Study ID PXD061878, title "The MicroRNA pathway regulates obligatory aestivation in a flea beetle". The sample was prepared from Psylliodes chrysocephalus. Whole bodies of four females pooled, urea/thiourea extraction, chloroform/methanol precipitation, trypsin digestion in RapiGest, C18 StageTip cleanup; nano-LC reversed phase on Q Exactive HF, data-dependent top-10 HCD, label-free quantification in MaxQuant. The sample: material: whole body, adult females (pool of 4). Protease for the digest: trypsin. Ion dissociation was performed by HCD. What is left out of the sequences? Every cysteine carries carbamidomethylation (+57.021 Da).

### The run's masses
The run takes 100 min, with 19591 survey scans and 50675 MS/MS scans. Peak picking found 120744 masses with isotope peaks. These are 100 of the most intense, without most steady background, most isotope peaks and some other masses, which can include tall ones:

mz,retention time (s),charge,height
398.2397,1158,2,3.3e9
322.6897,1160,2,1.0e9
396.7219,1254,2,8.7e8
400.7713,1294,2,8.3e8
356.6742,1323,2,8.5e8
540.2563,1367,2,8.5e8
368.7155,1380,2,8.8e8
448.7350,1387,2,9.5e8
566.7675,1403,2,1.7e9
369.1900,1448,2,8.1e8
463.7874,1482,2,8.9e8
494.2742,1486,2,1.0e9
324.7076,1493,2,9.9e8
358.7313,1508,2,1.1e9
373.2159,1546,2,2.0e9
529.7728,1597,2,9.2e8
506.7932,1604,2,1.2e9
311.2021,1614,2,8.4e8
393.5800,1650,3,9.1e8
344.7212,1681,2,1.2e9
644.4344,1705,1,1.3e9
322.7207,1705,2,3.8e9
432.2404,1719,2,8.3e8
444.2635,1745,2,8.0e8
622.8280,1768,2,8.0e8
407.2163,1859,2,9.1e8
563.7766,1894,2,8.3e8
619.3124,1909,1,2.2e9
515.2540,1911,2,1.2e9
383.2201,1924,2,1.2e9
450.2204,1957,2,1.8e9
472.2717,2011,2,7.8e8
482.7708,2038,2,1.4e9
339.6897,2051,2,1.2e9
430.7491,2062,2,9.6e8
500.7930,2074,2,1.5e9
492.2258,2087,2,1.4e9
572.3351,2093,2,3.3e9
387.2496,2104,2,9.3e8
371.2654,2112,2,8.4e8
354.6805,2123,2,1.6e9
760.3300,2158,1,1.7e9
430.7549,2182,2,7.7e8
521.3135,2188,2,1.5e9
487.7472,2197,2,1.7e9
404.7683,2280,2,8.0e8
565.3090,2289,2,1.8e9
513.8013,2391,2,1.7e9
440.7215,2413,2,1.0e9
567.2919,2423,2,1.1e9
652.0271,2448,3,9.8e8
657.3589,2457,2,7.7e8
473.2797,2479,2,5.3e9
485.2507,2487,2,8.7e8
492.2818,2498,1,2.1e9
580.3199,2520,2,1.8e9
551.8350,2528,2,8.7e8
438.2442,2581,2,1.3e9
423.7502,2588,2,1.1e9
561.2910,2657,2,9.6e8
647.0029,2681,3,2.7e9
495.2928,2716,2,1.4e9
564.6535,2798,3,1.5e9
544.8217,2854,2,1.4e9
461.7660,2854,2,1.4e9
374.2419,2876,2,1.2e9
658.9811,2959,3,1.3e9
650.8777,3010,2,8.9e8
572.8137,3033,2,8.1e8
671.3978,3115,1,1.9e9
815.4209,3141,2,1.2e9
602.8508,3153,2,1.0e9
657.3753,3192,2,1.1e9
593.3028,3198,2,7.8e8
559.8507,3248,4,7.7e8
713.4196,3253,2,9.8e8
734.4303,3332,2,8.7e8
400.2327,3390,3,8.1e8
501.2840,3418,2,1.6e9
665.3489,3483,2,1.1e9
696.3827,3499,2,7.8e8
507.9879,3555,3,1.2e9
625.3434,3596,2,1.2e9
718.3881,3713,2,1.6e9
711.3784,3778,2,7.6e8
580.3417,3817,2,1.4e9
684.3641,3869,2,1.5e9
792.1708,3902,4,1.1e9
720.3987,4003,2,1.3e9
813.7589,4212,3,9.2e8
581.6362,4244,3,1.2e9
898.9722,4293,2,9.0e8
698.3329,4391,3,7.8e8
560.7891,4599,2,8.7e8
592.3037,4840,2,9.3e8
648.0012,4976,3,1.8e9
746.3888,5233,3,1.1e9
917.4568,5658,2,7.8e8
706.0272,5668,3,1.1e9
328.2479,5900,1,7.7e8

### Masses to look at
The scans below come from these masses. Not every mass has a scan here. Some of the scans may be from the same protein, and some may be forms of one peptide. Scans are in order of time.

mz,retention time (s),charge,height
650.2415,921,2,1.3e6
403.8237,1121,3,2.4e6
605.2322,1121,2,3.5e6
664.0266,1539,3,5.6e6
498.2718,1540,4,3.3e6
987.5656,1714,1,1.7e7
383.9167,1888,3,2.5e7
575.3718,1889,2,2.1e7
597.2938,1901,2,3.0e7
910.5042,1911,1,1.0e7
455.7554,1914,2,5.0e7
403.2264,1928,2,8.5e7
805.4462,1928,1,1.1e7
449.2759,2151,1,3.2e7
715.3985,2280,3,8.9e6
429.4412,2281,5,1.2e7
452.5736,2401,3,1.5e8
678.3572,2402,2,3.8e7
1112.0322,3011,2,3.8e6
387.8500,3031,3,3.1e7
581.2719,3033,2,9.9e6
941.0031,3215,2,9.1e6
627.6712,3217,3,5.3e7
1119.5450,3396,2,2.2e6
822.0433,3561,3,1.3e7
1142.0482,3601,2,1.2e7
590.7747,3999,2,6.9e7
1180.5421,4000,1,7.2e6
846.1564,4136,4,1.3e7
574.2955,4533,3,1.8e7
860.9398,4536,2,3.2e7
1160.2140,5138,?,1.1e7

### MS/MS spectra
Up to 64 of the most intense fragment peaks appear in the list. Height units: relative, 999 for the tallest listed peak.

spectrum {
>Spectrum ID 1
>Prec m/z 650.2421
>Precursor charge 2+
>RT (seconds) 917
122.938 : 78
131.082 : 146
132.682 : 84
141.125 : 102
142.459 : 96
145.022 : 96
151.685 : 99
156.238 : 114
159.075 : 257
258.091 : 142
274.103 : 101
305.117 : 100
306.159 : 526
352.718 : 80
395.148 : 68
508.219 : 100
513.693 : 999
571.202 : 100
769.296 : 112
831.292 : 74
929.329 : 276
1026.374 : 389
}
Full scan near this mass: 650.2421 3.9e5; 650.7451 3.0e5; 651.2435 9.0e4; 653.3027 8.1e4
Matched peaks:
513.693: y8(2+)
306.159: y2
1026.374: y8
929.329: y7
159.075: b2
131.082: a2
258.091: internal PC
769.296: y6
274.103: b3
571.202: y9(2+)
508.219: y4
Call: SADPCCTSDMR 95%
From: Peroxidase (PSYICH_LOCUS11006, A0A9P0GCZ4)

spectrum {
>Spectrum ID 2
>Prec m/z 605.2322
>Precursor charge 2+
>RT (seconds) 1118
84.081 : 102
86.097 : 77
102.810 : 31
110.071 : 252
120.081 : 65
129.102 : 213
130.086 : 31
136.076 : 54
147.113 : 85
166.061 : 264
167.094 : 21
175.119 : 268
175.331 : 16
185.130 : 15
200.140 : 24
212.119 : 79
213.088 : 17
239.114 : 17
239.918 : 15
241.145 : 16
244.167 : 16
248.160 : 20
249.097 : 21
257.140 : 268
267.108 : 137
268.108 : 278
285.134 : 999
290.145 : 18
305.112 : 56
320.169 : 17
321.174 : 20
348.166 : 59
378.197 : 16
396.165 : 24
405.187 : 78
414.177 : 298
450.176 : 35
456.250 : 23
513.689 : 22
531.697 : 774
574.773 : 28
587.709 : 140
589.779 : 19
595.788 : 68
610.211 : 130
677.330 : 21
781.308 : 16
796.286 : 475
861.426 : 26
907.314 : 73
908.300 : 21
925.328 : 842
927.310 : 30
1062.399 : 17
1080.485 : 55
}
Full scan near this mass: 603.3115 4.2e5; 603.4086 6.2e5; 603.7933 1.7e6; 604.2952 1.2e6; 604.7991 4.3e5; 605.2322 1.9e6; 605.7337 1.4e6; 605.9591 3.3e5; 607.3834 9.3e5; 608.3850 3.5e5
Matched peaks:
285.134: b2
925.328: y6
531.697: y7(2+)
796.286: y5
414.177: b3
175.119: y1
257.140: a2
110.071: Imm-H
267.108: internal HE
610.211: y4
907.314: y6-H2O
120.081: Imm-F
450.176: y3
396.165: b3-H2O
908.300: y6-NH3
249.097: internal HE-H2O
290.145: y2
239.114: internal HE-CO
Call: FHEWCCDR 99%
From: Peroxidase (PSYICH_LOCUS11006, A0A9P0GCZ4)

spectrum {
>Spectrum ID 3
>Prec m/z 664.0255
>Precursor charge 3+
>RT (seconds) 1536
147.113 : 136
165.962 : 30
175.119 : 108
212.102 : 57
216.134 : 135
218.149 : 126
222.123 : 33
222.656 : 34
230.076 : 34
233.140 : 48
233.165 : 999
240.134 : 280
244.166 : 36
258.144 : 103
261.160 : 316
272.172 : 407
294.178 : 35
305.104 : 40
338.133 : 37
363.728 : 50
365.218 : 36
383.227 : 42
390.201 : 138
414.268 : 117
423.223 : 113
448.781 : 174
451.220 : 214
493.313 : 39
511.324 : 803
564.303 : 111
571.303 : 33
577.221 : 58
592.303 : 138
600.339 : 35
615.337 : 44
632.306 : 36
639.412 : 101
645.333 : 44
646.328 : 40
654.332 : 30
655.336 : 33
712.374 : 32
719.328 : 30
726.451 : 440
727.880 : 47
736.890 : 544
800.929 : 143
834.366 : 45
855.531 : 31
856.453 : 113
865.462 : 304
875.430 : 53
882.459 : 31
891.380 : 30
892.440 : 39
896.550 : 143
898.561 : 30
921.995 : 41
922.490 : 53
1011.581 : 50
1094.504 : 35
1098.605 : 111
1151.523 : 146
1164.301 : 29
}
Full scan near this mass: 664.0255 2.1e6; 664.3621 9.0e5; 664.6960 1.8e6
Matched peaks:
233.165: a2
511.324: y5
736.890: y14(2+)
726.451: y7
261.160: b2
865.462: y16(2+)
240.134: internal EK-H2O
448.781: y9(2+)
1151.523: b10
896.550: y9
800.929: y15(2+)
390.201: b3
147.113: y1
216.134: internal SK
218.149: y2
414.268: y4
856.453: y16-H2O(2+)
1098.605: y11
258.144: internal EK
639.412: y6
577.221: internal PNYSD
212.102: internal PN
922.490: b17(2+)
875.430: b7-NH3
363.728: y7(2+)
1011.581: y10
727.880: y14-H2O(2+)
921.995: y17(2+)
892.440: b7
365.218: internal PPVA
294.178: internal PPV
1094.504: b9
712.374: b6-NH3
Call: FIEKPNYSDGISKPPVAK 99%
From: Peroxidase (PSYICH_LOCUS11006, A0A9P0GCZ4)

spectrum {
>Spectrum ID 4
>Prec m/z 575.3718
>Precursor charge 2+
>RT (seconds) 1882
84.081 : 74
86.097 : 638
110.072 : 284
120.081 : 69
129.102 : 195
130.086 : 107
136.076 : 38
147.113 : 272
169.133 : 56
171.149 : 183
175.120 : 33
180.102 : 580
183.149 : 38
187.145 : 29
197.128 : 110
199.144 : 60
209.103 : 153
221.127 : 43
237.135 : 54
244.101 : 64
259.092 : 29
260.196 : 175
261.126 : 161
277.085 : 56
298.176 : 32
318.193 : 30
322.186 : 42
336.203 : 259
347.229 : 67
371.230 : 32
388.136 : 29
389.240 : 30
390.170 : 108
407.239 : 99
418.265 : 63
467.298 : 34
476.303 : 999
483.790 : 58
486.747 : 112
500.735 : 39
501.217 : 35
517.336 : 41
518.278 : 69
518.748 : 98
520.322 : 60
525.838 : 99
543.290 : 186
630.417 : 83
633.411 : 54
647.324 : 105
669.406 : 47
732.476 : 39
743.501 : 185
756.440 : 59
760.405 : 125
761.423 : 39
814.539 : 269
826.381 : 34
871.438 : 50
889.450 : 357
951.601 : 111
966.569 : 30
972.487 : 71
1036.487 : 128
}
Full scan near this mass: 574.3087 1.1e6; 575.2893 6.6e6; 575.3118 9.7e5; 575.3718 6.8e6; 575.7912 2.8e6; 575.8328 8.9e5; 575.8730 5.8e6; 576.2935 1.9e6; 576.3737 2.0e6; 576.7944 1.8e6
Matched peaks:
476.303: y9(2+)
86.097: Imm-L/I
110.072: Imm-H
147.113: y1
814.539: y8
336.203: b3
129.102: y1-H2O
743.501: y7
171.149: a2
260.196: y2
209.103: internal HA
951.601: y9
130.086: y1-NH3
407.239: b4
525.838: y10(2+)
630.417: y6
84.081: Imm-K-NH3
347.229: y3
418.265: y4
520.322: b5
199.144: b2
237.135: internal VH
633.411: b6
322.186: internal HAI
517.336: y5
732.476: b7
467.298: y9-H2O(2+)
371.230: internal LVAS
318.193: b3-H2O
Call: VVHAILVASLK 99%
From: Peroxidase (PSYICH_LOCUS11006, A0A9P0GCZ4)
Probable co-eluting peptide: IM[+15.9949]ELEEELK, 2+, precursor 575.29. Ions: b2 261.126, y3 389.240, b3 390.170, y4 518.278, y5 647.324, y6 760.405, y7 889.450, y8 1036.487

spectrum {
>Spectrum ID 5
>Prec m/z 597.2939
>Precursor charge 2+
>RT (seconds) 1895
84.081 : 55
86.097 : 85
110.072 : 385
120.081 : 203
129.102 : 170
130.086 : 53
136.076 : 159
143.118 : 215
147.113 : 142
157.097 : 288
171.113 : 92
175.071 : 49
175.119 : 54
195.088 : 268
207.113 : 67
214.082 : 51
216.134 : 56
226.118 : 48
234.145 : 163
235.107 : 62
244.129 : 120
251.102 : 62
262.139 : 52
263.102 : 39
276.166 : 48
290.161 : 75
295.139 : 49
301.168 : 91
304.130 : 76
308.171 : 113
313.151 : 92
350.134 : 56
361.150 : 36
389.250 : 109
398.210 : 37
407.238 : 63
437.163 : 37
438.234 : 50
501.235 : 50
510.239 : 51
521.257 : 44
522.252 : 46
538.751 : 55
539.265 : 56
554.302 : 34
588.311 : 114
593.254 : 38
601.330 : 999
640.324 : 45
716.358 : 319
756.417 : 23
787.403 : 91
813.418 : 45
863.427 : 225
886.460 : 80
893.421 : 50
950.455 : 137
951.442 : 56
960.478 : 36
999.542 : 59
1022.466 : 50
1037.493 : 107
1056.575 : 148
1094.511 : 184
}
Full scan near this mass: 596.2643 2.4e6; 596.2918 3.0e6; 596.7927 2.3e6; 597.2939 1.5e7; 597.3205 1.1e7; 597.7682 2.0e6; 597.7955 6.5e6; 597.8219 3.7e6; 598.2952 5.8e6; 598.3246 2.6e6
Matched peaks:
601.330: y5
716.358: y6
157.097: b2
863.427: y7
120.081: Imm-F
1094.511: y10
129.102: a2
950.455: y8
244.129: b3
389.250: y3
1037.493: y9
313.151: b4-H2O
301.168: y5(2+)
86.097: Imm-L/I
207.113: internal SF-CO
235.107: internal SF
216.134: a3
350.134: internal SFD
538.751: y10-H2O(2+)
175.119: y1
510.239: y9-H2O(2+)
175.071: internal SS
226.118: b3-H2O
276.166: y2
263.102: internal FD
593.254: b6
437.163: internal SSFD
Call: VGSSFDPDLTR 99%
From: Peroxidase (PSYICH_LOCUS11006, A0A9P0GCZ4)

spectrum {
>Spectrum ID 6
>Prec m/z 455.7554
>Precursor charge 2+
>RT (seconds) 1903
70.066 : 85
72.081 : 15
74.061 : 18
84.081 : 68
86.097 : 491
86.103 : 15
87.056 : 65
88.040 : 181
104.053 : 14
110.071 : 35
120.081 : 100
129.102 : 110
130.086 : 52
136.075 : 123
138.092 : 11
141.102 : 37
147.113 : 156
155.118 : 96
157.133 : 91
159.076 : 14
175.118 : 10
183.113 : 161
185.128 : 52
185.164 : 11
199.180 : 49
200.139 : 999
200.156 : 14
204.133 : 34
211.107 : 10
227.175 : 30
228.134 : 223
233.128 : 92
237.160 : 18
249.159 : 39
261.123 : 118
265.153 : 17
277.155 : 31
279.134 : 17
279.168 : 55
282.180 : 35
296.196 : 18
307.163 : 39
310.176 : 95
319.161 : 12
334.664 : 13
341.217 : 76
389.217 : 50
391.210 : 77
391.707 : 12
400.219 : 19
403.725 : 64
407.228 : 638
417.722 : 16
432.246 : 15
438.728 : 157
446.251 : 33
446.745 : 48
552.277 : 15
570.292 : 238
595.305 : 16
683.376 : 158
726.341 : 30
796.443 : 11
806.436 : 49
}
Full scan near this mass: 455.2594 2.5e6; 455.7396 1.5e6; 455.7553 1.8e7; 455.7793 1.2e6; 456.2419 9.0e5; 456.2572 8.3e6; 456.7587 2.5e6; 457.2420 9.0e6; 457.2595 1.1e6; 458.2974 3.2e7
Matched peaks:
200.139: a2
407.228: y3
86.097: Imm-L/I
570.292: y4
228.134: b2
683.376: y5
147.113: y1
136.075: Imm-Y
261.123: internal YP
129.102: y1-H2O
310.176: y2
233.128: internal YP-CO
70.066: Imm-P
341.217: b3
84.081: Imm-K-NH3
87.056: a1
130.086: y1-NH3
389.217: y3-H2O
199.180: internal LL-CO
446.745: prec-H2O(2+)
249.159: internal LY-CO
277.155: internal LY
227.175: internal LL
552.277: y4-H2O
211.107: b2-NH3
Call: NLLYPYK 99%
From: Peroxidase (PSYICH_LOCUS11006, A0A9P0GCZ4)

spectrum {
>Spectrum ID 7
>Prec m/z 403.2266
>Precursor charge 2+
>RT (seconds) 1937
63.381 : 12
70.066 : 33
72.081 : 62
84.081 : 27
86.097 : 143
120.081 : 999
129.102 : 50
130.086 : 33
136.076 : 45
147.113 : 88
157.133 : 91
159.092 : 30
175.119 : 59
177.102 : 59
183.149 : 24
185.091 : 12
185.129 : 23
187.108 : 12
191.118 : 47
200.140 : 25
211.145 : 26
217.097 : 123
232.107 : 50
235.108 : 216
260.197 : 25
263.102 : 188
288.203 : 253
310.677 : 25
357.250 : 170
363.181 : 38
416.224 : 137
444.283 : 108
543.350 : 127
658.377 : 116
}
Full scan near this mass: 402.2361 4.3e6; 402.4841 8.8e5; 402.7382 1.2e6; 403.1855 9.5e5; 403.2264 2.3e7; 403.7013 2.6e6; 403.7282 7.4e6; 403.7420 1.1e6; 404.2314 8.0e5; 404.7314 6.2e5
Matched peaks:
120.081: Imm-F
235.108: a2
263.102: b2
357.250: y3
86.097: Imm-L/I
543.350: y5
658.377: y6
444.283: y4
147.113: y1
72.081: Imm-V
129.102: y1-H2O
70.066: Imm-P
130.086: y1-NH3
84.081: Imm-K-NH3
211.145: internal PL
260.197: y2
183.149: internal PL-CO
187.108: internal VS
185.091: internal SP
Call: FDVSPLK 99%
From: Peroxidase (PSYICH_LOCUS11006, A0A9P0GCZ4)

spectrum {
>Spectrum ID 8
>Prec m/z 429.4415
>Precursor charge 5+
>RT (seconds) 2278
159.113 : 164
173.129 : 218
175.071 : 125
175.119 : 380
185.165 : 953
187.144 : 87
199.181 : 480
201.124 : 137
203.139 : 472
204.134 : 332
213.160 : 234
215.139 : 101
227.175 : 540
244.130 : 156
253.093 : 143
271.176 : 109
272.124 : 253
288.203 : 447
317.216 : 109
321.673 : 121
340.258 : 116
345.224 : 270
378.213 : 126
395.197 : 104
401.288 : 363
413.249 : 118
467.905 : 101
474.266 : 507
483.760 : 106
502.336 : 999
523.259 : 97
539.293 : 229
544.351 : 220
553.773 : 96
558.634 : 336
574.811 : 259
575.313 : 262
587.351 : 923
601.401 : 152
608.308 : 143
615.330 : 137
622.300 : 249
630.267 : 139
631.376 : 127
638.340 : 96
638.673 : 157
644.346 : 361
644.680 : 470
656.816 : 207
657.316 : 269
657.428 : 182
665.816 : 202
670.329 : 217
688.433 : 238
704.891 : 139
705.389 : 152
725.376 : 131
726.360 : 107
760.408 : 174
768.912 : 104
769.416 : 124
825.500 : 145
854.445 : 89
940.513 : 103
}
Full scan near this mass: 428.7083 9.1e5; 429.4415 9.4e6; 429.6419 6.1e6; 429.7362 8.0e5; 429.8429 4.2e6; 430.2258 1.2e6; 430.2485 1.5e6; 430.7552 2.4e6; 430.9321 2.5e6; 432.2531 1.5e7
Matched peaks:
502.336: y4
185.165: a2
644.680: y17(3+) 13C
288.203: y2
175.119: y1
401.288: y3
644.346: y17(3+)
558.634: y14(3+)
575.313: y10(2+) 13C
574.811: y10(2+)
688.433: y6
213.160: b2
539.293: y9(2+)
760.408: y13-NH3(2+)
244.130: internal VSG
601.401: y5
705.389: y12(2+) 13C
825.500: y7
704.891: y12(2+)
615.330: y16(3+)
769.416: y13(2+) 13C
413.249: y7(2+)
271.176: y2-NH3
768.912: y13(2+)
940.513: y8
Call: LVSGIHQFIAHDHSVTLLR 99%
From: Peroxidase (PSYICH_LOCUS11006, A0A9P0GCZ4)

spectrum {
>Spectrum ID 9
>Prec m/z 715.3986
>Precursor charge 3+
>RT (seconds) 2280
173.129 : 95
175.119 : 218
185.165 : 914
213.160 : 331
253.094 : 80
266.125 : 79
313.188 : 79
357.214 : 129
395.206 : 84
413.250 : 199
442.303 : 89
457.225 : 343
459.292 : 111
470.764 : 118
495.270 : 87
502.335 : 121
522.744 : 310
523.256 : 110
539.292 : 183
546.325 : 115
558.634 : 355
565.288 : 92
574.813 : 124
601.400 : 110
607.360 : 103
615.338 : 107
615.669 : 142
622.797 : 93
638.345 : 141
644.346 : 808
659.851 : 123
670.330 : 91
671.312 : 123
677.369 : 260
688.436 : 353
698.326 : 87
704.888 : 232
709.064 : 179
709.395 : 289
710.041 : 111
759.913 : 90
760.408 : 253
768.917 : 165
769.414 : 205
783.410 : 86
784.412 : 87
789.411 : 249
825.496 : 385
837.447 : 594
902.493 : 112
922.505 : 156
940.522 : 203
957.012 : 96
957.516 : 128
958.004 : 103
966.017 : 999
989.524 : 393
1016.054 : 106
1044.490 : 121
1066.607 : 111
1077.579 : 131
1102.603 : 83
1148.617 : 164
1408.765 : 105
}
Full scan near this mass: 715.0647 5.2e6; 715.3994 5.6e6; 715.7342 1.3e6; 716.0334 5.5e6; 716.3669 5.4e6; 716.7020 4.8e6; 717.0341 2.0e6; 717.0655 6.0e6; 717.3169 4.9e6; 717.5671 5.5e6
Matched peaks:
966.017: y17(2+)
185.165: a2
644.346: y17(3+)
837.447: y14(2+)
825.496: y7
688.436: y6
213.160: b2
709.395: prec-NH3(3+)
677.369: y18(3+)
760.408: y13-NH3(2+)
704.888: y12(2+)
175.119: y1
769.414: y13(2+) 13C
940.522: y8
413.250: y7(2+)
539.292: y9(2+)
709.064: prec-H2O(3+)
768.917: y13(2+)
1148.617: y10
922.505: y16(2+)
615.669: y16(3+) 13C
1077.579: y9
357.214: b4
957.516: y17-H2O(2+) 13C
574.813: y10(2+)
659.851: b12(2+)
502.335: y4
470.764: y8(2+)
1066.607: b10
601.400: y5
615.338: y16(3+)
1408.765: y12
607.360: b6
957.012: y17-H2O(2+)
759.913: y13-H2O(2+)
395.206: internal SGIH
253.094: internal HD
266.125: internal HQ
Call: LVSGIHQFIAHDHSVTLLR at M+1 99%
From: Peroxidase (PSYICH_LOCUS11006, A0A9P0GCZ4)

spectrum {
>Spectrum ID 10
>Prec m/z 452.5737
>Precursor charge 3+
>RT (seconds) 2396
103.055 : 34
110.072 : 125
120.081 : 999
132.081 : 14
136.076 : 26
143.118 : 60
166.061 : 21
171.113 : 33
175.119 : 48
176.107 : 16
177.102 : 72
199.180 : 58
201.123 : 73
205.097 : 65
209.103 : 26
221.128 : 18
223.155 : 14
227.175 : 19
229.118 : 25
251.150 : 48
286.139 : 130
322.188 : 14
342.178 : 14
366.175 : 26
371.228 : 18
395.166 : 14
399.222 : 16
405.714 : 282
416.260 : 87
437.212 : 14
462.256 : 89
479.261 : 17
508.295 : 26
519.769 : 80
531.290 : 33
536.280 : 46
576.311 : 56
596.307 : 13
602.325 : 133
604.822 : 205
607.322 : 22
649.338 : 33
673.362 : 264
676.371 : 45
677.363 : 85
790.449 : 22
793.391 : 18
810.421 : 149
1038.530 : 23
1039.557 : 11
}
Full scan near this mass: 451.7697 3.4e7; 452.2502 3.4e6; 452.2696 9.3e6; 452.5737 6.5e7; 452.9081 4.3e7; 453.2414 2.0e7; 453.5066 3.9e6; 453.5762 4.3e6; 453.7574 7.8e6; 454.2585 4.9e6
Matched peaks:
120.081: Imm-F
405.714: y7(2+)
673.362: y6
604.822: y11(2+)
810.421: y7
602.325: y5
286.139: internal GID
110.072: Imm-H
462.256: y8(2+)
416.260: y3
519.769: y9(2+)
201.123: internal ID-CO
177.102: a2
205.097: b2
143.118: internal GI-CO
576.311: y10(2+)
251.150: internal IH
175.119: y1
531.290: y4
171.113: internal GI
366.175: internal DIH
209.103: internal HA
229.118: internal ID
1038.530: y9
793.391: y7-NH3
479.261: internal IDIH
399.222: internal GIDI
437.212: internal DIHA
223.155: internal IH-CO
395.166: internal HAAD
342.178: b6(2+)
322.188: internal IHA
596.307: y11-NH3(2+)
Call: FGIDIHAADIQR 99%
From: Peroxidase (PSYICH_LOCUS11006, A0A9P0GCZ4)

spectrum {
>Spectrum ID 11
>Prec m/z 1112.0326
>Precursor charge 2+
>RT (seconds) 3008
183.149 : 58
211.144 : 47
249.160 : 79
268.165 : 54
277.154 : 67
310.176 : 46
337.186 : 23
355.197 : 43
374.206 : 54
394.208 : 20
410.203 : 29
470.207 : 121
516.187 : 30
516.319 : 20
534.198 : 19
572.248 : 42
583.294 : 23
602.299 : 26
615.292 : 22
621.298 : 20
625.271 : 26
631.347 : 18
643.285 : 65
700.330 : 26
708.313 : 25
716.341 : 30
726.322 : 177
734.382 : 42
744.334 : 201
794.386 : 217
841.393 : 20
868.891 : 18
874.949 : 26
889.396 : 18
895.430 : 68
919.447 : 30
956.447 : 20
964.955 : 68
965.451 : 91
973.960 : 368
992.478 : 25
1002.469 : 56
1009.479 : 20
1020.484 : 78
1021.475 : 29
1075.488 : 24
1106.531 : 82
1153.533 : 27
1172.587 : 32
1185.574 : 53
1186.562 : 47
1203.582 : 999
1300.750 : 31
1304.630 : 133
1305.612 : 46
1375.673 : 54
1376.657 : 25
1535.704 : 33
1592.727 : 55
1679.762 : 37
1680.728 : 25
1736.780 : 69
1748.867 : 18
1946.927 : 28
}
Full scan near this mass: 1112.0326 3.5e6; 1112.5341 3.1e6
Matched peaks:
1203.582: y10
973.960: y18(2+)
794.386: y6
1304.630: y11
470.207: y3
965.451: y18-NH3(2+)
1106.531: y9
249.160: a2
1020.484: b10
1736.780: y16
964.955: y18-H2O(2+)
895.430: y7
277.154: b2
183.149: internal LP-CO
1002.469: b10-H2O
1592.727: y14
268.165: internal PLG
374.206: b3
1375.673: y12
1185.574: y10-H2O
1186.562: y10-NH3
211.144: internal LP
310.176: y2
355.197: internal PLGS
572.248: internal PLGSGC
1679.762: y15
1535.704: y13
919.447: b9
410.203: internal TPPN
1946.927: y18
602.299: y10(2+)
583.294: y4
621.298: internal PPNTPN
1009.479: y8
868.891: y16(2+)
631.347: b6
Call: YLPLGSGCATPPNTPNICYK 99%
From: Peroxidase (PSYICH_LOCUS11006, A0A9P0GCZ4)

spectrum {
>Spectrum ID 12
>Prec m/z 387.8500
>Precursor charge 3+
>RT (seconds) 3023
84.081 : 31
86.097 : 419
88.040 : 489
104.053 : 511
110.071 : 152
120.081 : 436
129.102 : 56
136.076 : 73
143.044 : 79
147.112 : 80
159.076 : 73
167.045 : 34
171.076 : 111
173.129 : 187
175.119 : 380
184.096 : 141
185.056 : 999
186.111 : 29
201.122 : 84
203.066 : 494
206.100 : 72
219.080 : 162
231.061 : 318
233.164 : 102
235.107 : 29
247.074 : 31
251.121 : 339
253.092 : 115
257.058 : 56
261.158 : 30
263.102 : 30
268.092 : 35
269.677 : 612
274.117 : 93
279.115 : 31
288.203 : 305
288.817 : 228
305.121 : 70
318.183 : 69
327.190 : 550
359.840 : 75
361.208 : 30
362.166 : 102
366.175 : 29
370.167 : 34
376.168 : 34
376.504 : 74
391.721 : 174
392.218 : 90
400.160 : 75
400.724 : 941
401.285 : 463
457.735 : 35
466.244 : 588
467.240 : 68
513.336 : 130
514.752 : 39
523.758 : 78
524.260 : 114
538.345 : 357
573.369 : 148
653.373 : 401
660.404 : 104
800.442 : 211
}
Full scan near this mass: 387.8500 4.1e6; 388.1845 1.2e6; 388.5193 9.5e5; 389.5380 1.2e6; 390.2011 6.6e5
Matched peaks:
400.724: y6(2+)
269.677: y4(2+)
466.244: y7(2+)
327.190: y5(2+)
104.053: Imm-M
203.066: a2
88.040: a1
401.285: y3
120.081: Imm-F
86.097: Imm-L/I
653.373: y5
175.119: y1
538.345: y4
251.121: internal MF-CO
231.061: b2
288.203: y2
800.442: y6
391.721: y6-H2O(2+)
219.080: internal DM-CO
110.071: Imm-H
253.092: internal DH
523.758: y8(2+)
400.160: internal FDH
318.183: y5-H2O(2+)
514.752: y8-H2O(2+)
457.735: y7-NH3(2+)
247.074: internal DM
279.115: internal MF
263.102: internal FD
235.107: internal FD-CO
366.175: internal DHL
Call: DDMFDHLIR 99%
From: Peroxidase (PSYICH_LOCUS11006, A0A9P0GCZ4)

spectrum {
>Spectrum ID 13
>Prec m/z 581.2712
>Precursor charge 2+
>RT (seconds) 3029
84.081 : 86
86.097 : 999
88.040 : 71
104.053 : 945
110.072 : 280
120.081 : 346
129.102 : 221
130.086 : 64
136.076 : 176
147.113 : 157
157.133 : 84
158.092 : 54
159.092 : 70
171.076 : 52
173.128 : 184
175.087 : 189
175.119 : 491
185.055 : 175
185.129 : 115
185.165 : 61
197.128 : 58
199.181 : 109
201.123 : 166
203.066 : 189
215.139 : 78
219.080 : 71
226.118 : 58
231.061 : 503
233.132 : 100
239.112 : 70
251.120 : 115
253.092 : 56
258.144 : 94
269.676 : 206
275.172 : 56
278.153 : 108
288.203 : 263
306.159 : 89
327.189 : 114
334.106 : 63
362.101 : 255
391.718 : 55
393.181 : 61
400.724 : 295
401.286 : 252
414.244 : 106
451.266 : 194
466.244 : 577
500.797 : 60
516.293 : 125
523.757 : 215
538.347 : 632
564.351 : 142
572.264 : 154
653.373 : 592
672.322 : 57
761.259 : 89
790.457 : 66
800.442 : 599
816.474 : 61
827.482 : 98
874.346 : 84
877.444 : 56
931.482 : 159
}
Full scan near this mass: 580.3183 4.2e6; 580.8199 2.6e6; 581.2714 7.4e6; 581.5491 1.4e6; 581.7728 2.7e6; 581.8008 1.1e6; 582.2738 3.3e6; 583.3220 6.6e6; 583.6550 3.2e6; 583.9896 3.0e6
The same neutral mass as scan 12, in a different charge state and at about the same time. The peaks in common include that scan's y4, y4(2+), y5, y5(2+), y6, y6(2+), y7(2+) and y8(2+).
Matched peaks:
86.097: Imm-L/I
104.053: Imm-M
538.347: y4
800.442: y6
653.373: y5
466.244: y7(2+)
231.061: b2
175.119: y1
120.081: Imm-F
400.724: y6(2+)
110.072: Imm-H
288.203: y2
362.101: b3
401.286: y3
523.757: y8(2+)
269.676: y4(2+)
203.066: a2
931.482: y7
572.264: prec-H2O(2+)
327.189: y5(2+)
761.259: b6
874.346: b7
88.040: a1
334.106: a3
253.092: internal DH
391.718: y6-H2O(2+)
158.092: y1-NH3
Call: DDMFDHLIR 99%
From: Peroxidase (PSYICH_LOCUS11006, A0A9P0GCZ4)

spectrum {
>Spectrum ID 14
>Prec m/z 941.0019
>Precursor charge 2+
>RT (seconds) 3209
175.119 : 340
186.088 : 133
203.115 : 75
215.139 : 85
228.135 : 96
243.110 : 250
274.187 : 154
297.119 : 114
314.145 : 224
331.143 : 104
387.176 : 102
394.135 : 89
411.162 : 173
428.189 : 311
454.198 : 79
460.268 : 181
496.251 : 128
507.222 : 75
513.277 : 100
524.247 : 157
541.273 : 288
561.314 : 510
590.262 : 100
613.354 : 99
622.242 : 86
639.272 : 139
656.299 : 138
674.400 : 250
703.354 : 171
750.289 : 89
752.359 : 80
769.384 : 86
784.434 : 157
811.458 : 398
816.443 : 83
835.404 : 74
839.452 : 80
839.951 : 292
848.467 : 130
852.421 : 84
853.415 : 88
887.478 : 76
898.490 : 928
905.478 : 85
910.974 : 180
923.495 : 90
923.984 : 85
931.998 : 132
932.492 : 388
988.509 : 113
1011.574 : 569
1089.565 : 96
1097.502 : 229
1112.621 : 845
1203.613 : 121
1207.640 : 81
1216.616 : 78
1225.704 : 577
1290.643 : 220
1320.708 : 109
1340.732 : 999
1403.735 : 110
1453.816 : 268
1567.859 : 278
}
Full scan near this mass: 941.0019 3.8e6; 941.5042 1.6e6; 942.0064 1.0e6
Matched peaks:
1340.732: y11
898.490: y7
1112.621: y9
1225.704: y10
1011.574: y8
561.314: y4
811.458: y6
932.492: prec-NH3(2+)
175.119: y1
428.189: b4
839.951: y14-NH3(2+)
541.273: b5
1567.859: y13
1453.816: y12
674.400: y5
243.110: internal NQ
314.145: b3
460.268: y3
411.162: b4-NH3
524.247: b5-NH3
784.434: y13(2+)
274.187: y2
639.272: b6-NH3
656.299: b6
186.088: b2
931.998: prec-H2O(2+)
848.467: y14(2+)
297.119: b3-NH3
1403.735: b13-H2O
513.277: a5
613.354: y10(2+)
228.135: internal NL
769.384: b7
215.139: internal LT
905.478: y15(2+)
852.421: b8-H2O
839.452: y14-H2O(2+)
752.359: b7-NH3
Call: ANQNLDLTISHITWVR 99%
From: Peroxidase (PSYICH_LOCUS11006, A0A9P0GCZ4)

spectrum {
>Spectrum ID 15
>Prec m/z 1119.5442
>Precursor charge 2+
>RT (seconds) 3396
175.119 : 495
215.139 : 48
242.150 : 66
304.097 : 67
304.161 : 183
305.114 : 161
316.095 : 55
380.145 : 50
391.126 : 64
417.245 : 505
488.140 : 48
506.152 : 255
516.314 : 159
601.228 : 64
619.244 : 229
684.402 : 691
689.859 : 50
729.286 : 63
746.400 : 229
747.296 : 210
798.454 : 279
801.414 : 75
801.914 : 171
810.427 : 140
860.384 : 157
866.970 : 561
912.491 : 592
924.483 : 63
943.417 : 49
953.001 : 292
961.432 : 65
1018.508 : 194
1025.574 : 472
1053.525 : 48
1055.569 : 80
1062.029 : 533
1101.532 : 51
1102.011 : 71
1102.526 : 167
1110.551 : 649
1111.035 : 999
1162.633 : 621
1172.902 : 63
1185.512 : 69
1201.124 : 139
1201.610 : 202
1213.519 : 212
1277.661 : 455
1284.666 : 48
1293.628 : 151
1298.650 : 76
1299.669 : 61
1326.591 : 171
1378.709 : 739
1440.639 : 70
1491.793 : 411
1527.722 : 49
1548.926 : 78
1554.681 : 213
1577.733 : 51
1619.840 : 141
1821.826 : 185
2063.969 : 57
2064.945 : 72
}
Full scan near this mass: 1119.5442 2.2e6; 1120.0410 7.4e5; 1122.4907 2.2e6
Matched peaks:
1111.035: prec-NH3(2+)
1378.709: y12
684.402: y6
1110.551: prec-H2O(2+)
1162.633: y10
912.491: y8
866.970: y15(2+)
1062.029: y19(2+)
417.245: y3
175.119: y1
1025.574: y9
1277.661: y11
1491.793: y13
953.001: y17(2+)
798.454: y7
506.152: b5
619.244: b6
746.400: y13(2+)
1554.681: b14
1213.519: b11
747.296: b7
1018.508: y18(2+)
1821.826: b17
304.161: y2
801.914: y14-NH3(2+)
1326.591: b12
516.314: y4
860.384: b8
1619.840: y14
810.427: y14(2+)
801.414: y14-H2O(2+)
1440.639: b13
1185.512: a11
304.097: internal MGD
242.150: internal LQ
961.432: b9
601.228: b6-H2O
391.126: b4
729.286: b7-H2O
924.483: y16(2+)
2063.969: b19
316.095: b3-H2O
689.859: y12(2+)
943.417: b9-H2O
215.139: internal LT
488.140: b5-H2O
1053.525: y19-NH3(2+)
Call: DSMGDLQLTDHLNNPAVLER 99%
From: Peroxidase (PSYICH_LOCUS11006, A0A9P0GCZ4)

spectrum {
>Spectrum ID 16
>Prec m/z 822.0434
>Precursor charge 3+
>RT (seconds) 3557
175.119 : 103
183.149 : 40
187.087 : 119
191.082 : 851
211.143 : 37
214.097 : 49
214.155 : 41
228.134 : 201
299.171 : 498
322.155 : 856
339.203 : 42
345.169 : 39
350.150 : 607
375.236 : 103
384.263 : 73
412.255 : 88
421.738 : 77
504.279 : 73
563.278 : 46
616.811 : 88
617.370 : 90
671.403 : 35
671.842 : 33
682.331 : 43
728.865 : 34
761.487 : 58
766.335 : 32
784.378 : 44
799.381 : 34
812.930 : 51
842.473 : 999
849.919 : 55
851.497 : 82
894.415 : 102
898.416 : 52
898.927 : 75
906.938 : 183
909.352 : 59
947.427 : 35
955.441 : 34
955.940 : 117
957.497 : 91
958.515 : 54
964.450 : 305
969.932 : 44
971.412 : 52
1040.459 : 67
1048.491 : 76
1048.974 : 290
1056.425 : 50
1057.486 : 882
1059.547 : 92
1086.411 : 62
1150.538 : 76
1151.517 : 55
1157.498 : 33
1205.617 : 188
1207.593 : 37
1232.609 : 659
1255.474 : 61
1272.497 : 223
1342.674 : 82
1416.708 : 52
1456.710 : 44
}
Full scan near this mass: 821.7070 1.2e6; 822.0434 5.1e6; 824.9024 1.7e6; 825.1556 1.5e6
Matched peaks:
842.473: y7
1057.486: y17(2+)
322.155: a2
350.150: b2
964.450: y16(2+)
1048.974: y17-NH3(2+)
1205.617: y10
906.938: y15(2+)
955.940: y16-NH3(2+)
175.119: y1
375.236: y3
957.497: y8
617.370: y5
1342.674: y11
421.738: y7(2+)
1150.538: y18(2+)
1048.491: y17-H2O(2+)
504.279: y4
849.919: y14(2+)
898.416: y15-NH3(2+)
971.412: b15-H2O(2+)
1456.710: y12
784.378: y13-NH3(2+)
339.203: internal PQL
955.441: y16-H2O(2+)
728.865: y12(2+)
671.842: y11(2+)
Call: YWWDNNQNHFTDPQLESIR at M+1 99%
From: Peroxidase (PSYICH_LOCUS11006, A0A9P0GCZ4)

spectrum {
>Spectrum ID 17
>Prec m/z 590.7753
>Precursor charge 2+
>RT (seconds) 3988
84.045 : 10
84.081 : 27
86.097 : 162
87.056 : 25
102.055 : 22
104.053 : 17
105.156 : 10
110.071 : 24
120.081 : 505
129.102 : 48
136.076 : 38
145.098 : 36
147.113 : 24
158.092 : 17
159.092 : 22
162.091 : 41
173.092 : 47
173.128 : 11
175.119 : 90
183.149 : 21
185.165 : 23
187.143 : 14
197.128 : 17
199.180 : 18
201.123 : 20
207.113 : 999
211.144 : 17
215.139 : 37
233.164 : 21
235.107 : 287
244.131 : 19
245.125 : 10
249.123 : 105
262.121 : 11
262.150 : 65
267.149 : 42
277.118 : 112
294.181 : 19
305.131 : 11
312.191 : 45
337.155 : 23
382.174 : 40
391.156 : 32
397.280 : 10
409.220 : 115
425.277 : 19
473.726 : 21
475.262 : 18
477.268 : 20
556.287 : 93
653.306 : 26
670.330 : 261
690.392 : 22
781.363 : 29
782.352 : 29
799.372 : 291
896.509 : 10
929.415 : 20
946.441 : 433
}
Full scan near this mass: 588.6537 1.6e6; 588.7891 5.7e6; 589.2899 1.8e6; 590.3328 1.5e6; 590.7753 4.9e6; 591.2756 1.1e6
Matched peaks:
207.113: a2
120.081: Imm-F
946.441: y7
799.372: y6
235.107: b2
670.330: y5
409.220: y3
277.118: internal FE
249.123: internal FE-CO
556.287: y4
175.119: y1
262.150: y2
382.174: b3
781.363: y6-H2O
782.352: y6-NH3
653.306: y5-NH3
87.056: Imm-N
102.055: Imm-E
473.726: y7(2+)
929.415: y7-NH3
158.092: y1-NH3
262.121: internal NF
84.045: Imm-E-H2O
245.125: y2-NH3
Call: SFFENFFSR 99%
From: Peroxidase (PSYICH_LOCUS11006, A0A9P0GCZ4)

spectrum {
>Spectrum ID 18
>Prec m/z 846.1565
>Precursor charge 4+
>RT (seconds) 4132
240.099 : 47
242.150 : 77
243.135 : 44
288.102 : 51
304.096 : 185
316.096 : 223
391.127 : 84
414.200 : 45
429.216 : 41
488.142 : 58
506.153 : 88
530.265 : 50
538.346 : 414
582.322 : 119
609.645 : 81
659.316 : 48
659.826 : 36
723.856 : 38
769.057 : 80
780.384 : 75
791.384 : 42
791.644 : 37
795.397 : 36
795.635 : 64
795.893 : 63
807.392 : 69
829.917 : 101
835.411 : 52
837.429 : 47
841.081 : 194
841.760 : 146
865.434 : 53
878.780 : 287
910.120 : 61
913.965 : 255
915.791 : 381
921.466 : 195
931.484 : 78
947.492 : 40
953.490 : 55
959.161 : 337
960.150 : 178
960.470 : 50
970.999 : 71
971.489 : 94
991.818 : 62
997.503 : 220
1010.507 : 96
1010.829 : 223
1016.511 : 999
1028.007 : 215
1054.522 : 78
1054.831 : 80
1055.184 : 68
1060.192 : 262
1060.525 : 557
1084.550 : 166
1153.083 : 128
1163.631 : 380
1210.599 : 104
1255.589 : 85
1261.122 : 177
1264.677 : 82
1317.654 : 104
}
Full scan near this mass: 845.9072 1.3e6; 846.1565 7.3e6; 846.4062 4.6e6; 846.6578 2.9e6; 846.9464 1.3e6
Matched peaks:
1016.511: y26(3+)
1060.525: y27(3+) 13C
538.346: y4
959.161: y24(3+)
878.780: y22(3+)
1060.192: y27(3+)
913.965: y15(2+)
316.096: b3-H2O
997.503: y25(3+)
1028.007: y17(2+)
921.466: y23(3+)
841.081: y21(3+)
304.096: internal MGD
1261.122: y21(2+)
1084.550: y18(2+)
1153.083: y19(2+)
1210.599: y20(2+)
1317.654: y10
829.917: y13(2+)
506.153: b5
391.127: b4
609.645: y15(3+)
769.057: y19(3+)
931.484: y7
242.150: internal LQ
780.384: y12(2+)
970.999: y16(2+)
807.392: y20(3+)
488.142: b5-H2O
865.434: y14(2+)
659.316: y10(2+)
414.200: internal GDLQ
243.135: internal LE
723.856: y11(2+)
795.397: y27(4+)
Call: DSMGDLQLTDHLNNPAVLERDDMFDHLIR at M+1 98%
From: Peroxidase (PSYICH_LOCUS11006, A0A9P0GCZ4)

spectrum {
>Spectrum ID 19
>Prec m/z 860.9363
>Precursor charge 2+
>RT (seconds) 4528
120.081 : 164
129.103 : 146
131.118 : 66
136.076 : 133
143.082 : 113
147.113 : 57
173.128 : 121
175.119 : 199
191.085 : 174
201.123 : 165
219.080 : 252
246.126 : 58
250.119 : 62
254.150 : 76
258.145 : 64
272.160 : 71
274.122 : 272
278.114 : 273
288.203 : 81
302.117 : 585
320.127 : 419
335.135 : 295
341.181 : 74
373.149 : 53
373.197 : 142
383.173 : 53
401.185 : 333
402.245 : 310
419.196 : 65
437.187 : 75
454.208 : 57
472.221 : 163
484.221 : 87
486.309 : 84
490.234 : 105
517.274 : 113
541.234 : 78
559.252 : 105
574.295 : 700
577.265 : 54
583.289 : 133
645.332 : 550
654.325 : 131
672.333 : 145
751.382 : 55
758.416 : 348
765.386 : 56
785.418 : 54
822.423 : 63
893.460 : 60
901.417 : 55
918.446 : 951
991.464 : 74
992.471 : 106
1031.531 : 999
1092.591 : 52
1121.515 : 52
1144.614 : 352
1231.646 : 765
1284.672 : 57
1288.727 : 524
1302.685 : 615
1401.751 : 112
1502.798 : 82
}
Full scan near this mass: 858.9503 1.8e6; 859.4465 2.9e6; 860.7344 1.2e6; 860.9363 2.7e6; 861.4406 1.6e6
Matched peaks:
1031.531: y9
918.446: y8
1231.646: y11
574.295: y5
1302.685: y12
302.117: b3-H2O
645.332: y6
320.127: b3
1144.614: y10
758.416: y7
401.185: b4-H2O
402.245: y3
274.122: internal LC
219.080: b2
175.119: y1
191.085: a2
201.123: internal TV
472.221: b5-H2O
672.333: b7-H2O
173.128: internal TV-CO
517.274: y4
1401.751: y13
490.234: b5
559.252: b6-H2O
1502.798: y14
288.203: y2
254.150: internal TVA-H2O
272.160: internal TVA
419.196: b4
258.145: internal VAS
246.126: internal LC-CO
1284.672: y12-H2O
901.417: y8-NH3
785.418: b8-H2O
577.265: b6
Call: SMTVASLLCLAGDNIR 99%
From: Peroxidase (PSYICH_LOCUS11006, A0A9P0GCZ4)

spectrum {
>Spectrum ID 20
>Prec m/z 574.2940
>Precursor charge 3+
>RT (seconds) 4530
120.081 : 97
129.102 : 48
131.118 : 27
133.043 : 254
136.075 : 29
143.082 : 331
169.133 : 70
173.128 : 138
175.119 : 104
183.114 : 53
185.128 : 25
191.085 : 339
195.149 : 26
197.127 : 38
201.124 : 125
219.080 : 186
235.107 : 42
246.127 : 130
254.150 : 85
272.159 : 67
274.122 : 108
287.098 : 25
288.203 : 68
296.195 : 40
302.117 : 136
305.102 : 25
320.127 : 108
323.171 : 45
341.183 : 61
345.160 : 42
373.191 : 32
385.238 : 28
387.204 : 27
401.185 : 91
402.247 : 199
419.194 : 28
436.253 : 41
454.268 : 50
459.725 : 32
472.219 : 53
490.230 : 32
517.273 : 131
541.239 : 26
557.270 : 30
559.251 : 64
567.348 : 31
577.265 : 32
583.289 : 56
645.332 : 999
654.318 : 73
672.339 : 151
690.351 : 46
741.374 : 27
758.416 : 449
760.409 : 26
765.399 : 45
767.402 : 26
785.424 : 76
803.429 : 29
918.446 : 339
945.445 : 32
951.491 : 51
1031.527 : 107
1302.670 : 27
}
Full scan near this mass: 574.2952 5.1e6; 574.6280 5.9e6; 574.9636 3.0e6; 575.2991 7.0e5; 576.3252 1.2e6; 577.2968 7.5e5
The same neutral mass as scan 19, at another charge and at about the same time. Shared peaks include scan 19's y2, y3, y4, y6, y7, y8, y9 and y12.
Matched peaks:
645.332: y6
758.416: y7
918.446: y8
191.085: a2
133.043: Imm-C(cam)
402.247: y3
219.080: b2
672.339: b7-H2O
173.128: internal TV-CO
302.117: b3-H2O
517.273: y4
246.127: internal LC-CO
201.124: internal TV
274.122: internal LC
320.127: b3
1031.527: y9
175.119: y1
401.185: b4-H2O
254.150: internal TVA-H2O
785.424: b8-H2O
288.203: y2
272.159: internal TVA
559.251: b6-H2O
472.219: b5-H2O
183.114: internal TV-H2O
690.351: b7
323.171: y6(2+)
345.160: internal CLA
490.230: b5
945.445: b9-H2O
459.725: y8(2+)
577.265: b6
557.270: y5-NH3
803.429: b8
419.194: b4
1302.670: y12
387.204: internal LLC
287.098: internal GDN
185.128: internal LA
Call: SMTVASLLCLAGDNIR 99%
From: Peroxidase (PSYICH_LOCUS11006, A0A9P0GCZ4)

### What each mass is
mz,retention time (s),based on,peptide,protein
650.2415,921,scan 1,SADPCCTSDMR,Peroxidase (A0A9P0GCZ4)
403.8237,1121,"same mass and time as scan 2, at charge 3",FHEWCCDR,Peroxidase (A0A9P0GCZ4)
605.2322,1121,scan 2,FHEWCCDR,Peroxidase (A0A9P0GCZ4)
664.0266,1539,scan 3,FIEKPNYSDGISKPPVAK,Peroxidase (A0A9P0GCZ4)
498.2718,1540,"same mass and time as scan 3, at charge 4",FIEKPNYSDGISKPPVAK,Peroxidase (A0A9P0GCZ4)
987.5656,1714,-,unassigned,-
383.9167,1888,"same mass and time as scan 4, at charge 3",VVHAILVASLK,Peroxidase (A0A9P0GCZ4)
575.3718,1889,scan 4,VVHAILVASLK,Peroxidase (A0A9P0GCZ4)
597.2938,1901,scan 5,VGSSFDPDLTR,Peroxidase (A0A9P0GCZ4)
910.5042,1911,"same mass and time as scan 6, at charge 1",NLLYPYK,Peroxidase (A0A9P0GCZ4)
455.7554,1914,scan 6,NLLYPYK,Peroxidase (A0A9P0GCZ4)
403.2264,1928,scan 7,FDVSPLK,Peroxidase (A0A9P0GCZ4)
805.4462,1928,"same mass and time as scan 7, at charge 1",FDVSPLK,Peroxidase (A0A9P0GCZ4)
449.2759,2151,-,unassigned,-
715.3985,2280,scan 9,LVSGIHQFIAHDHSVTLLR at M+1,Peroxidase (A0A9P0GCZ4)
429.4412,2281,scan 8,LVSGIHQFIAHDHSVTLLR,Peroxidase (A0A9P0GCZ4)
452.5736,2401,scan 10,FGIDIHAADIQR,Peroxidase (A0A9P0GCZ4)
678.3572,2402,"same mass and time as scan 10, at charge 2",FGIDIHAADIQR,Peroxidase (A0A9P0GCZ4)
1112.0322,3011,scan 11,YLPLGSGCATPPNTPNICYK,Peroxidase (A0A9P0GCZ4)
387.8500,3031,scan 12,DDMFDHLIR,Peroxidase (A0A9P0GCZ4)
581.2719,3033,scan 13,DDMFDHLIR,Peroxidase (A0A9P0GCZ4)
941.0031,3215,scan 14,ANQNLDLTISHITWVR,Peroxidase (A0A9P0GCZ4)
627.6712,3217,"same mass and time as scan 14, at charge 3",ANQNLDLTISHITWVR,Peroxidase (A0A9P0GCZ4)
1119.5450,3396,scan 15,DSMGDLQLTDHLNNPAVLER,Peroxidase (A0A9P0GCZ4)
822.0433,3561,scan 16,YWWDNNQNHFTDPQLESIR at M+1,Peroxidase (A0A9P0GCZ4)
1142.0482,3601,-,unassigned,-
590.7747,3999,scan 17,SFFENFFSR,Peroxidase (A0A9P0GCZ4)
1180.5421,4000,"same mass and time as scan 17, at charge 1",SFFENFFSR,Peroxidase (A0A9P0GCZ4)
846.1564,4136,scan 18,DSMGDLQLTDHLNNPAVLERDDMFDHLIR at M+1,Peroxidase (A0A9P0GCZ4)
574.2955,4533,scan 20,SMTVASLLCLAGDNIR,Peroxidase (A0A9P0GCZ4)
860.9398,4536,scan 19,SMTVASLLCLAGDNIR,Peroxidase (A0A9P0GCZ4)
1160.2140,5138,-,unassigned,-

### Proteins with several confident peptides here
- Scans 1, 2, 3, 4, 5, 6, 7, 8, 9, 10, 11, 12, 13, 14, 15, 16, 17, 18, 19 and 20: 17 peptides of Peroxidase (PSYICH_LOCUS11006, A0A9P0GCZ4). These scans cover residues 65-82, 111-140, 232-251, 257-280, 327-333, 360-370, 377-405, 415-425, 429-447, 534-568 and 610-618 of its 622 residues.